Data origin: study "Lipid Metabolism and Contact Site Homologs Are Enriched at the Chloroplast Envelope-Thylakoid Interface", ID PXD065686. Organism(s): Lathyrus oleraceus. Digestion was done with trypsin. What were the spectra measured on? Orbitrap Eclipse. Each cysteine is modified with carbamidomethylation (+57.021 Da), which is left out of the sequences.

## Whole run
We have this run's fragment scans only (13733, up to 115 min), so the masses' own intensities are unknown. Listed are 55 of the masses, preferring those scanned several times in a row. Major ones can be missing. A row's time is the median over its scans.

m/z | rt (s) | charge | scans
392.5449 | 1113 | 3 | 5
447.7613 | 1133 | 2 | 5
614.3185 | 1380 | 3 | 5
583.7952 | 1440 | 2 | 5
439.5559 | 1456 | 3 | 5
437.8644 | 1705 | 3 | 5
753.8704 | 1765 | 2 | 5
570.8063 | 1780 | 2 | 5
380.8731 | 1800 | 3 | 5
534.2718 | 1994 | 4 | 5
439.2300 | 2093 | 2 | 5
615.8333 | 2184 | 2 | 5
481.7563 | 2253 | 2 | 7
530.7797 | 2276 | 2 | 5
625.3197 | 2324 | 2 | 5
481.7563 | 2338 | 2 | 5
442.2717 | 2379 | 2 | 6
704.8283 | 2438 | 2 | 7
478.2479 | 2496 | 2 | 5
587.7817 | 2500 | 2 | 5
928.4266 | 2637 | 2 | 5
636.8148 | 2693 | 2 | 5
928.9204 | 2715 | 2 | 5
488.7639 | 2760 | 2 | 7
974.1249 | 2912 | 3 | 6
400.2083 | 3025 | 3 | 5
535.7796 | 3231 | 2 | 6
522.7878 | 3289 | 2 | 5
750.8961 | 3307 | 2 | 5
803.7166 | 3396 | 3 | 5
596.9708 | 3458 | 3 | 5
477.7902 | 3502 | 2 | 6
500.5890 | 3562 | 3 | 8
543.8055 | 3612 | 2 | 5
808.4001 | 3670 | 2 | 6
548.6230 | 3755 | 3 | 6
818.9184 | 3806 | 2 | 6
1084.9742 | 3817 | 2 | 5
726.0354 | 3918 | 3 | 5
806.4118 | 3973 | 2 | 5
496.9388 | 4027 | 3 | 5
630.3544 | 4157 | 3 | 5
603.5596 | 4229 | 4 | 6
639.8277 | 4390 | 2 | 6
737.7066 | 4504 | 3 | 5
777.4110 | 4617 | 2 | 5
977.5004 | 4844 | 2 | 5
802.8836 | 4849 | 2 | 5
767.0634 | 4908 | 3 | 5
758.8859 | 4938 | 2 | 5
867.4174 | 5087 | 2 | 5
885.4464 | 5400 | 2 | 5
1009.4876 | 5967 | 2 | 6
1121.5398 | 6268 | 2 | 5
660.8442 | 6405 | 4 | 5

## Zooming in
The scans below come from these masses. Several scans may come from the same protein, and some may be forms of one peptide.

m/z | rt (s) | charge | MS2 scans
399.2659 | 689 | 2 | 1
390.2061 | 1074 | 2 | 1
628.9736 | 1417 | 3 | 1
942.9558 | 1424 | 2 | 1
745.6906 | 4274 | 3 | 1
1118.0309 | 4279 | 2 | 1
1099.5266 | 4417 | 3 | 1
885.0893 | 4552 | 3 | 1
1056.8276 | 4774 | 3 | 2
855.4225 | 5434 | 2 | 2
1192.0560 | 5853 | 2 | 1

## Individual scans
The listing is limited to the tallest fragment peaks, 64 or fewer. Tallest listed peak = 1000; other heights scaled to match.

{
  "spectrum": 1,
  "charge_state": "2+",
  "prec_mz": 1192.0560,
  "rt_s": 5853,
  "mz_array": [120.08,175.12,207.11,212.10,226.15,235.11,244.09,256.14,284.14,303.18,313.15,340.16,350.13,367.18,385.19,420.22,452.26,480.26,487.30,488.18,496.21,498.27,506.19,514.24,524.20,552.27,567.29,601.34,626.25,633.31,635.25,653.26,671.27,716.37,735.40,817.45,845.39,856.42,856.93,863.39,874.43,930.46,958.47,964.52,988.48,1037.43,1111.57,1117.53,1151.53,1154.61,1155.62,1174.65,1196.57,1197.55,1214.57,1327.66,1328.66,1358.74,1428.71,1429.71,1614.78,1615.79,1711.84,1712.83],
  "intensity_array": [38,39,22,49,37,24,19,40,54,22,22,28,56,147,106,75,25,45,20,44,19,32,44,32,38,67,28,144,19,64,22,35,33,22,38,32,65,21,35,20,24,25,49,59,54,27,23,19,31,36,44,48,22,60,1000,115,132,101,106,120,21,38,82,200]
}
Labelled peaks: 175.12 -> y1, 303.18 -> y2, 487.30 -> y4, 601.34 -> y5, 716.37 -> y6, 874.43 -> y8, 988.48 -> y9, 1117.53 -> y10, 1214.57 -> y11, 1327.66 -> y12, 1428.71 -> y13, 1614.78 -> y14, 1711.84 -> y15, 856.42 -> y15(2+), 524.20 -> b5, 671.27 -> b6, 1196.57 -> y11-H2O, 1197.55 -> y11-NH3, 244.09 -> b3-H2O, 506.19 -> b5-H2O, 653.26 -> b6-H2O, 1037.43 -> b9-H2O, 496.21 -> a5, 207.11 -> int SF-CO, 235.11 -> int SF, 256.14 -> int PW-CO, 284.14 -> int PW, 350.13 -> int SFD, 367.18 -> int PWT-H2O, 385.19 -> int PWT, 498.27 -> int PWTI, 120.08 -> imm(F), 856.93 -> y15(2+) M+1, 1328.66 -> y12 M+1, 1429.71 -> y13 M+1, 1615.79 -> y14 M+1, 1712.83 -> y15 M+1
Peptide matches:
1. SSSFDFPWTIPENSADNAIQR selected as M+1: 0.99

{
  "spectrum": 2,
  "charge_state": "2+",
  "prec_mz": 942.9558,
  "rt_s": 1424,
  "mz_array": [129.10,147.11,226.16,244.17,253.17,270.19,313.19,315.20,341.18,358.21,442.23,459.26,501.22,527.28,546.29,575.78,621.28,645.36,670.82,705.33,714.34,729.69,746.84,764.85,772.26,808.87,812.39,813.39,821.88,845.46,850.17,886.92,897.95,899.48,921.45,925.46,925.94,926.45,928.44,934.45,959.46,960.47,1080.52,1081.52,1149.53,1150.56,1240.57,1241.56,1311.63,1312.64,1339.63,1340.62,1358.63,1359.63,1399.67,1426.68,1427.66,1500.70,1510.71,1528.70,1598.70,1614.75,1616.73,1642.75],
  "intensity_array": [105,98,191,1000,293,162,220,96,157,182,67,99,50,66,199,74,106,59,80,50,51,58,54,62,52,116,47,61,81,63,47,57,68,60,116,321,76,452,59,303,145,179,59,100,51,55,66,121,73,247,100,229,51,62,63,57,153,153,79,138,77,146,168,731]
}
Labelled peaks: 147.11 -> y1, 244.17 -> y2, 358.21 -> y3, 459.26 -> y4, 546.29 -> y5, 645.36 -> y6, 959.46 -> y9, 1358.63 -> y13, 270.19 -> b2, 527.28 -> b4, 926.45 -> b8, 1080.52 -> b10, 1240.57 -> b11, 1339.63 -> b12, 1426.68 -> b13, 129.10 -> y1-H2O, 226.16 -> y2-H2O, 341.18 -> y3-NH3, 442.23 -> y4-NH3, 1340.62 -> y13-H2O, 670.82 -> y13-H2O(2+), 1598.70 -> y15-NH3, 253.17 -> b2-NH3, 1311.63 -> a12, 934.45 -> precursor-NH3(2+), 1359.63 -> y13 M+1
Peptide matches:
1. IRPCPSTNPGCVSTNPK: 0.99

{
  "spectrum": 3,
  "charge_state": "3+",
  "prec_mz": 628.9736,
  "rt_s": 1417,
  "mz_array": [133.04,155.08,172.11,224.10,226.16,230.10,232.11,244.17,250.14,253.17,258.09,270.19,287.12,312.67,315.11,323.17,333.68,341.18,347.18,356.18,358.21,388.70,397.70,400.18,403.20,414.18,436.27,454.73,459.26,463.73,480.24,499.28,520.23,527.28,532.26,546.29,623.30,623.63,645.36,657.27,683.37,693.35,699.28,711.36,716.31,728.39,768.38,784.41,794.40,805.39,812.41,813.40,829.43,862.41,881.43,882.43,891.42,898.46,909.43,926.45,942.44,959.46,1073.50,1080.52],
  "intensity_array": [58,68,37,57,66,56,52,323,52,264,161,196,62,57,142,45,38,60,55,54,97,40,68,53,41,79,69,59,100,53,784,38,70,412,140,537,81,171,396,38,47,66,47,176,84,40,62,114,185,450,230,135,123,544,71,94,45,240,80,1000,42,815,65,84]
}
The same neutral mass as scan 2, at another charge and at about the same time. The peaks in common include that scan's b8, b10, y2, y3, y4, y5, y6 and y9.
Labelled peaks: 244.17 -> y2, 358.21 -> y3, 459.26 -> y4, 546.29 -> y5, 645.36 -> y6, 805.39 -> y7, 403.20 -> y7(2+), 862.41 -> y8, 959.46 -> y9, 480.24 -> y9(2+), 1073.50 -> y10, 270.19 -> b2, 527.28 -> b4, 312.67 -> b5(2+), 711.36 -> b6, 356.18 -> b6(2+), 812.41 -> b7, 926.45 -> b8, 463.73 -> b8(2+), 1080.52 -> b10, 226.16 -> y2-H2O, 341.18 -> y3-NH3, 942.44 -> y9-NH3, 253.17 -> b2-NH3, 693.35 -> b6-H2O, 347.18 -> b6-H2O(2+), 794.40 -> b7-H2O, 397.70 -> b7-H2O(2+), 909.43 -> b8-NH3, 454.73 -> b8-H2O(2+), 532.26 -> b10-NH3(2+), 499.28 -> a4, 683.37 -> a6, 784.41 -> a7, 898.46 -> a8, 623.30 -> precursor-NH3(3+), 155.08 -> int PG, 230.10 -> int PC-CO, 258.09 -> int PC, 315.11 -> int PGC, 400.18 -> int PSTN, 414.18 -> int PGCV, 657.27 -> int PCPSTN, 133.04 -> imm(C(cam)), 623.63 -> precursor-NH3(3+) M+1
Peptide matches:
1. IRPCPSTNPGCVSTNPK: 0.99

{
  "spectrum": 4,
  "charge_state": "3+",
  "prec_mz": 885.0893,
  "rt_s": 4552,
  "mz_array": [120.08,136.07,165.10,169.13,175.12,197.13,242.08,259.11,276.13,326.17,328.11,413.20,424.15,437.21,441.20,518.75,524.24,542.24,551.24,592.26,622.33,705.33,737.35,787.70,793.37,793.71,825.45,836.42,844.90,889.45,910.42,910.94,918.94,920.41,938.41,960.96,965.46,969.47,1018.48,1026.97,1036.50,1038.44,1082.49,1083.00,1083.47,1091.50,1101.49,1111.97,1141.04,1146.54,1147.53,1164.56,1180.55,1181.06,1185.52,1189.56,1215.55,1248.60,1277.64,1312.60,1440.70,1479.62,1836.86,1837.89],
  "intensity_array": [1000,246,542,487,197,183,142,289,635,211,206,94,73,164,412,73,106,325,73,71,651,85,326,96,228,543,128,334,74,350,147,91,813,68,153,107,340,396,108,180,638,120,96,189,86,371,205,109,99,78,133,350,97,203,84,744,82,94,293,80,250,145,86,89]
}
Labelled peaks: 175.12 -> y1, 437.21 -> y3, 622.33 -> y5, 737.35 -> y6, 836.42 -> y7, 965.46 -> y8, 1036.50 -> y9, 518.75 -> y9(2+), 1164.56 -> y10, 1277.64 -> y11, 1440.70 -> y12, 1836.86 -> y16, 918.94 -> y16(2+), 969.47 -> y17(2+), 1026.97 -> y18(2+), 1091.50 -> y19(2+), 1141.04 -> y20(2+), 1189.56 -> y21(2+), 793.37 -> y21(3+), 276.13 -> b2, 1018.48 -> y9-H2O, 1146.54 -> y10-H2O, 1147.53 -> y10-NH3, 910.42 -> y16-NH3(2+), 960.96 -> y17-NH3(2+), 1082.49 -> y19-H2O(2+), 1083.00 -> y19-NH3(2+), 1180.55 -> y21-H2O(2+), 1181.06 -> y21-NH3(2+), 259.11 -> b2-NH3, 169.13 -> int PV-CO, 197.13 -> int PV, 326.17 -> int PVE, 441.20 -> int PVED, 542.24 -> int PVEDT, 120.08 -> imm(F), 136.07 -> imm(Y), 793.71 -> y21(3+) M+1
Peptide matches:
1. FQPVEDTPNGQYLQAEVDGKFDR: 0.99

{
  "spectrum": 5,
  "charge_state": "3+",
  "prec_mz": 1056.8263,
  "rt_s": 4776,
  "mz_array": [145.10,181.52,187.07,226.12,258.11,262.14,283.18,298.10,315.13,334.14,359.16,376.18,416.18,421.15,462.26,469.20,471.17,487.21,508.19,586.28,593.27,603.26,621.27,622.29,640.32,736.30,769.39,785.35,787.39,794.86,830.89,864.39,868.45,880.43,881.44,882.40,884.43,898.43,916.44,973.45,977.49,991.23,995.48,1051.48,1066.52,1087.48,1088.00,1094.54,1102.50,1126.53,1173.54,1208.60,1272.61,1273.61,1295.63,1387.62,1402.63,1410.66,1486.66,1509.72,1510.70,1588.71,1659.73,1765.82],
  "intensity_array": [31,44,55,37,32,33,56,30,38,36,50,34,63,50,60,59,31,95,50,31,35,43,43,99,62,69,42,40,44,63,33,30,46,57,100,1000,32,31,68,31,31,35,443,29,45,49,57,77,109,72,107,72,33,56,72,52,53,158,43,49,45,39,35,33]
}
Labelled peaks: 262.14 -> y2, 462.26 -> y4, 622.29 -> y5, 785.35 -> y6, 882.40 -> y7, 995.48 -> y8, 1094.54 -> y9, 1208.60 -> y10, 1295.63 -> y11, 1410.66 -> y12, 1509.72 -> y13, 359.16 -> b4, 487.21 -> b5, 769.39 -> b8, 868.45 -> b9, 1126.53 -> b11, 1273.61 -> b12, 1402.63 -> b13, 1588.71 -> b15, 794.86 -> b15(2+), 1659.73 -> b16, 864.39 -> y7-H2O, 977.49 -> y8-H2O, 226.12 -> b3-H2O, 469.20 -> b5-H2O, 145.10 -> a2, 187.07 -> int AD, 258.11 -> int GEA, 283.18 -> int PGK, 315.13 -> int ADQ, 334.14 -> int FEG, 416.18 -> int TADQ, 421.15 -> int PYC, 508.19 -> int PYCS, 621.27 -> int PYCSI, 736.30 -> int PYCSID
Peptide matches:
1. ATADQPGKVEEFEGEAVDSNVLPYCSIDK: 0.99

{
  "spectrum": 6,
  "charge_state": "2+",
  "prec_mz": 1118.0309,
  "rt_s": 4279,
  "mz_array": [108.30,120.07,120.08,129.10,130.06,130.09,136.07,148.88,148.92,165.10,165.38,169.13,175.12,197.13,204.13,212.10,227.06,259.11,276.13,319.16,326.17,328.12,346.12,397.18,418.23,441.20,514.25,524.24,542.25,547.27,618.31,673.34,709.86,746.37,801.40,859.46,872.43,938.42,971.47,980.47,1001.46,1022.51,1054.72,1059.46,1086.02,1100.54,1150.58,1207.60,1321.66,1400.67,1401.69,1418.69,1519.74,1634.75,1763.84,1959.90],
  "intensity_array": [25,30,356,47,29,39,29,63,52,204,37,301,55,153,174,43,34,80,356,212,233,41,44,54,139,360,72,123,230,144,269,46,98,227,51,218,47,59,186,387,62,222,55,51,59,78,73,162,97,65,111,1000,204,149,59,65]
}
Against scan 4, this peptide measures about 418.20 Da lighter. Shared peaks include scan 4's b2. Shifted by that mass: scan 4's y5 to 204.13 (y2 here), y6 to 319.16 (y3 here), y7 to 418.23 (y4 here), y8 to 547.27 (y5 here), y9 to 618.31 (y6 here).
Labelled peaks: 204.13 -> y2, 319.16 -> y3, 418.23 -> y4, 547.27 -> y5, 618.31 -> y6, 746.37 -> y7, 859.46 -> y8, 1022.51 -> y9, 1150.58 -> y10, 1207.60 -> y11, 1321.66 -> y12, 1418.69 -> y13, 709.86 -> y13(2+), 1519.74 -> y14, 1634.75 -> y15, 1763.84 -> y16, 980.47 -> y18(2+), 276.13 -> b2, 129.10 -> y1-H2O, 130.09 -> y1-NH3, 1400.67 -> y13-H2O, 1401.69 -> y13-NH3, 971.47 -> y18-H2O(2+), 259.11 -> b2-NH3, 169.13 -> int PV-CO, 197.13 -> int PV, 212.10 -> int PN, 326.17 -> int PVE, 328.12 -> int EDT-H2O, 346.12 -> int EDT, 397.18 -> int PNGQ, 441.20 -> int PVED, 542.25 -> int PVEDT, 673.34 -> int PNGQYL, 120.08 -> imm(F), 136.07 -> imm(Y)
Peptide matches:
1. FQPVEDTPNGQYLQAEVDGK: 0.99

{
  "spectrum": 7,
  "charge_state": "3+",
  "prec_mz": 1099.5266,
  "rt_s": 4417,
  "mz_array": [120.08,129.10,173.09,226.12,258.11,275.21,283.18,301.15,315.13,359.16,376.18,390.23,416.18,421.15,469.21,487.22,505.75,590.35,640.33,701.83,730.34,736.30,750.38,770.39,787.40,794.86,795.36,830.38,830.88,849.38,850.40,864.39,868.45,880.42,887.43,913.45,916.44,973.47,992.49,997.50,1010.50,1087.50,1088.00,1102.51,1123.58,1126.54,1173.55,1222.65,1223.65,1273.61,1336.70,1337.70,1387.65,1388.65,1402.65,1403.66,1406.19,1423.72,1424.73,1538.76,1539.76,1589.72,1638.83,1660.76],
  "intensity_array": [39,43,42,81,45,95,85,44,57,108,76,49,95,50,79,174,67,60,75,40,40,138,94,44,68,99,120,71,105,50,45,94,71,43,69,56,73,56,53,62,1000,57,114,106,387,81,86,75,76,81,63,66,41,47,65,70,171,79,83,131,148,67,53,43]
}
Relative to scan 5, this peptide measures about 128.10 Da heavier. Recurring here: scan 5's b4, b5, b9, b11, b12, b13 and b15(2+). Shifted by that mass: scan 5's y2 to 390.23 (y3 here), y4 to 590.35 (y5 here), y5 to 750.38 (y6 here), y6 to 913.45 (y7 here), y7 to 1010.50 (y8 here).
Labelled peaks: 275.21 -> y2, 390.23 -> y3, 590.35 -> y5, 750.38 -> y6, 913.45 -> y7, 1010.50 -> y8, 505.75 -> y8(2+), 1123.58 -> y9, 1222.65 -> y10, 1336.70 -> y11, 1423.72 -> y12, 1538.76 -> y13, 173.09 -> b2, 359.16 -> b4, 487.22 -> b5, 868.45 -> b9, 997.50 -> b10, 1126.54 -> b11, 1273.61 -> b12, 1402.65 -> b13, 701.83 -> b13(2+), 730.34 -> b14(2+), 794.86 -> b15(2+), 830.38 -> b16(2+), 1087.50 -> b21(2+), 129.10 -> y1-H2O, 992.49 -> y8-H2O, 226.12 -> b3-H2O, 469.21 -> b5-H2O, 258.11 -> int GEA, 283.18 -> int PGK, 301.15 -> int SNV, 315.13 -> int ADQ, 416.18 -> int TADQ, 421.15 -> int PYC, 640.33 -> int PGKVEE, 736.30 -> int PYCSID, 120.08 -> imm(F), 795.36 -> b15(2+) M+1, 830.88 -> b16(2+) M+1, 1088.00 -> b21(2+) M+1, 1223.65 -> y10 M+1, 1337.70 -> y11 M+1, 1403.66 -> b13 M+1, 1424.73 -> y12 M+1, 1539.76 -> y13 M+1
Peptide matches:
1. ATADQPGKVEEFEGEAVDSNVLPYCSIDKK: 0.99

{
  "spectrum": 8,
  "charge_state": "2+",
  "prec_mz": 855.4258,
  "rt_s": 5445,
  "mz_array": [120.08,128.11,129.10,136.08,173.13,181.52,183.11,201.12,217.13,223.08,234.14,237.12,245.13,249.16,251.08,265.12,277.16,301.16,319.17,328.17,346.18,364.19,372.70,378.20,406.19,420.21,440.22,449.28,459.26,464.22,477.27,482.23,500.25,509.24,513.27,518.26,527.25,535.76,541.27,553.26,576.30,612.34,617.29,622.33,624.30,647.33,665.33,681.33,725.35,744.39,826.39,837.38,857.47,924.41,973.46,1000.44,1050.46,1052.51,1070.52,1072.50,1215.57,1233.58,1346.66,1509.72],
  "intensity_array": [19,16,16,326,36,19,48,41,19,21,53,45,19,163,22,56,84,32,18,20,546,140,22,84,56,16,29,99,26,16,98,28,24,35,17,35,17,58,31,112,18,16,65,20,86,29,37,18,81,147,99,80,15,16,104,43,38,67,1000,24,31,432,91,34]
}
Labelled peaks: 234.14 -> y2, 406.19 -> y4, 553.26 -> y5, 624.30 -> y6, 725.35 -> y7, 826.39 -> y8, 973.46 -> y9, 1070.52 -> y10, 535.76 -> y10(2+), 1233.58 -> y11, 617.29 -> y11(2+), 1346.66 -> y12, 1509.72 -> y13, 201.12 -> b2, 364.19 -> b3, 477.27 -> b4, 129.10 -> y1-H2O, 1052.51 -> y10-H2O, 527.25 -> y10-NH3(2+), 1215.57 -> y11-H2O, 183.11 -> b2-H2O, 346.18 -> b3-H2O, 459.26 -> b4-H2O, 622.33 -> b5-H2O, 173.13 -> a2, 449.28 -> a4, 217.13 -> int PF-CO, 237.12 -> int TY-CO, 245.13 -> int PF, 249.16 -> int YI-CO, 265.12 -> int TY, 277.16 -> int YI, 378.20 -> int TYI, 440.22 -> int YIY, 509.24 -> int YPFT, 518.26 -> int PFTTA, 541.27 -> int TYIY, 665.33 -> int PFTTAF, 120.08 -> imm(F), 136.08 -> imm(Y)
Peptide matches:
1. VTYIYPFTTAFGDSK: 0.99

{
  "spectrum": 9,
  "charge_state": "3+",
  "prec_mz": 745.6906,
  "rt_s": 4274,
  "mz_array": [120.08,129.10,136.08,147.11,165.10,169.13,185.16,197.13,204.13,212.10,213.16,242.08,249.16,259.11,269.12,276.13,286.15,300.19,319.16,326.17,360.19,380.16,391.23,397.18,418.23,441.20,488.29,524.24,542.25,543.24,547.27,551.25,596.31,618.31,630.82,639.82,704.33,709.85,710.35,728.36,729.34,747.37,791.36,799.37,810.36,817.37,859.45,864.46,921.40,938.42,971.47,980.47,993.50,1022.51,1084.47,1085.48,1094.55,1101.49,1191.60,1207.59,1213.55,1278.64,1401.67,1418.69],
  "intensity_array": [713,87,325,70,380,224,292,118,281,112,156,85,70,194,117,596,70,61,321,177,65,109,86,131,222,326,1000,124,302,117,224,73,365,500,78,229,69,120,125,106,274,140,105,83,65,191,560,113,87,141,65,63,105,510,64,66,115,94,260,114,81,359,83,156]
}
The same neutral mass as scan 6, in a different charge state and at about the same time. The peaks in common include scan 6's y5, y6, y8, y9, y11, y13, y13(2+) and y18(2+).
Labelled peaks: 147.11 -> y1, 204.13 -> y2, 319.16 -> y3, 418.23 -> y4, 547.27 -> y5, 618.31 -> y6, 859.45 -> y8, 1022.51 -> y9, 1207.59 -> y11, 1418.69 -> y13, 709.85 -> y13(2+), 980.47 -> y18(2+), 276.13 -> b2, 817.37 -> b7, 1085.48 -> b10, 1213.55 -> b11, 129.10 -> y1-H2O, 728.36 -> y7-H2O, 729.34 -> y7-NH3, 1401.67 -> y13-NH3, 971.47 -> y18-H2O(2+), 259.11 -> b2-NH3, 799.37 -> b7-H2O, 169.13 -> int PV-CO, 197.13 -> int PV, 212.10 -> int PN, 269.12 -> int PNG, 326.17 -> int PVE, 397.18 -> int PNGQ, 441.20 -> int PVED, 542.25 -> int PVEDT, 120.08 -> imm(F), 136.08 -> imm(Y), 710.35 -> y13(2+) M+1
Peptide matches:
1. FQPVEDTPNGQYLQAEVDGK: 0.99
Probable second peptide in the scan: LVSPTENYVPPFK (2+), giving 213.16 -> b2, 300.19 -> b3, 391.23 -> y3, 488.29 -> y4, 864.46 -> y7, 993.50 -> y8, 1094.55 -> y9, 1191.60 -> y10, 1278.64 -> y11

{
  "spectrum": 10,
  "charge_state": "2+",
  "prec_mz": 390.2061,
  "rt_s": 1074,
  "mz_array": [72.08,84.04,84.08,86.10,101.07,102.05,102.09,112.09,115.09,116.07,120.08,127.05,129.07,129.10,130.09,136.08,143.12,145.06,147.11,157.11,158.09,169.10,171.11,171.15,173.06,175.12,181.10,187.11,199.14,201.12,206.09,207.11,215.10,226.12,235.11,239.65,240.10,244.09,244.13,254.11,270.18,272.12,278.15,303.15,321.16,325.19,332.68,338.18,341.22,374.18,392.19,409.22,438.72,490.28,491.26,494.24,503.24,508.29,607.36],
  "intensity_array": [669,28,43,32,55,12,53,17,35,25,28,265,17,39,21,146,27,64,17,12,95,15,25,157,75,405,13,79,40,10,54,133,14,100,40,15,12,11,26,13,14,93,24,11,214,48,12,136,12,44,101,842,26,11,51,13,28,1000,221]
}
Labelled peaks: 175.12 -> y1, 338.18 -> y2, 409.22 -> y3, 508.29 -> y4, 607.36 -> y5, 173.06 -> b2, 272.12 -> b3, 157.11 -> y1-H2O, 158.09 -> y1-NH3, 321.16 -> y2-NH3, 392.19 -> y3-NH3, 490.28 -> y4-H2O, 491.26 -> y4-NH3, 254.11 -> b3-H2O, 145.06 -> a2, 244.13 -> a3, 143.12 -> int VA-CO, 171.11 -> int VA, 171.15 -> int VV-CO, 187.11 -> int DV-CO, 199.14 -> int VV, 207.11 -> int AY-CO, 215.10 -> int DV, 235.11 -> int AY, 270.18 -> int VVA, 72.08 -> imm(V), 112.09 -> imm(R-NH3), 136.08 -> imm(Y)
Peptide matches:
1. GDVVAYR: 0.99

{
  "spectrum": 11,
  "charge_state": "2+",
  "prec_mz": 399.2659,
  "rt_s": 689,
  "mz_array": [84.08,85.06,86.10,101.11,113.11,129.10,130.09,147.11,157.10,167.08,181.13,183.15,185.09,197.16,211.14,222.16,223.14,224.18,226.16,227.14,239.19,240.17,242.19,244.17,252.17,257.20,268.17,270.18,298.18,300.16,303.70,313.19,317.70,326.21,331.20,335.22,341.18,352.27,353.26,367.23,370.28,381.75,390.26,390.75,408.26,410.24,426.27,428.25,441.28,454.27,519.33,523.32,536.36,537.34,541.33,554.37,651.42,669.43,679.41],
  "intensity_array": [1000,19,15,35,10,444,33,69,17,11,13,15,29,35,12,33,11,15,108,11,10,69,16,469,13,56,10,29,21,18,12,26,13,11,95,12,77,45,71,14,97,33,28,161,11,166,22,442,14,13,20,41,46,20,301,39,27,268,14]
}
Labelled peaks: 147.11 -> y1, 244.17 -> y2, 331.20 -> y3, 428.25 -> y4, 541.33 -> y5, 669.43 -> y6, 335.22 -> y6(2+), 257.20 -> b2, 370.28 -> b3, 554.37 -> b5, 651.42 -> b6, 326.21 -> b6(2+), 129.10 -> y1-H2O, 130.09 -> y1-NH3, 226.16 -> y2-H2O, 227.14 -> y2-NH3, 313.19 -> y3-H2O, 410.24 -> y4-H2O, 523.32 -> y5-H2O, 239.19 -> b2-H2O, 240.17 -> b2-NH3, 352.27 -> b3-H2O, 353.26 -> b3-NH3, 536.36 -> b5-H2O, 537.34 -> b5-NH3, 317.70 -> b6-NH3(2+), 101.11 -> a1, 390.26 -> precursor-H2O(2+), 390.75 -> precursor-NH3(2+), 157.10 -> int PS-CO, 167.08 -> int PS-H2O, 183.15 -> int IP-CO, 185.09 -> int PS, 211.14 -> int IP, 242.19 -> int KI, 298.18 -> int IPS, 426.27 -> int KIPS, 84.08 -> imm(K-NH3), 86.10 -> imm(L/I)
Peptide matches:
1. KKIPSPK: 0.99

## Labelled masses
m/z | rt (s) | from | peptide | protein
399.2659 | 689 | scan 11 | KKIPSPK | Uncharacterized protein (A0A9D4ZTV3)
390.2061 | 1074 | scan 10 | GDVVAYR | Thylakoid lumenal 17.9 kDa protein, chloroplastic (A0A9D5AB14)
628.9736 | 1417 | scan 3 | IRPCPSTNPGCVSTNPK | Thylakoid lumenal 17.9 kDa protein, chloroplastic (A0A9D5AB14)
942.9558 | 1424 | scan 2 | IRPCPSTNPGCVSTNPK | Thylakoid lumenal 17.9 kDa protein, chloroplastic (A0A9D5AB14)
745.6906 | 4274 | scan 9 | FQPVEDTPNGQYLQAEVDGK | Thylakoid lumenal 17.9 kDa protein, chloroplastic (A0A9D5AB14)
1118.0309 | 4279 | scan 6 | FQPVEDTPNGQYLQAEVDGK | Thylakoid lumenal 17.9 kDa protein, chloroplastic (A0A9D5AB14)
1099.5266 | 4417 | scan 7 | ATADQPGKVEEFEGEAVDSNVLPYCSIDKK | PGR5-like protein 1A (A0A9D4XBN5)
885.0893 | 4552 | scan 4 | FQPVEDTPNGQYLQAEVDGKFDR | Thylakoid lumenal 17.9 kDa protein, chloroplastic (A0A9D5AB14)
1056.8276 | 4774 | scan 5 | ATADQPGKVEEFEGEAVDSNVLPYCSIDK | PGR5-like protein 1A (A0A9D4XBN5)
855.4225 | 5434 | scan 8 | VTYIYPFTTAFGDSK | Thylakoid lumenal 17.9 kDa protein, chloroplastic (A0A9D5AB14)
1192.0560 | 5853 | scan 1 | SSSFDFPWTIPENSADNAIQR selected as M+1 | Thylakoid lumenal 17.9 kDa protein, chloroplastic (A0A9D5AB14)

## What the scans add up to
- Scans 1, 2, 3, 4, 6, 8, 9 and 10: 6 peptides of Thylakoid lumenal 17.9 kDa protein, chloroplastic (KIW84_051717, A0A9D5AB14). These scans cover residues 85-122, 136-158, 167-173 and 179-193 of its 217 residues.
- Scans 5 and 7: 2 peptides of PGR5-like protein 1A (KIW84_042086, A0A9D4XBN5). These scans cover residues 91-120 of its 356 residues.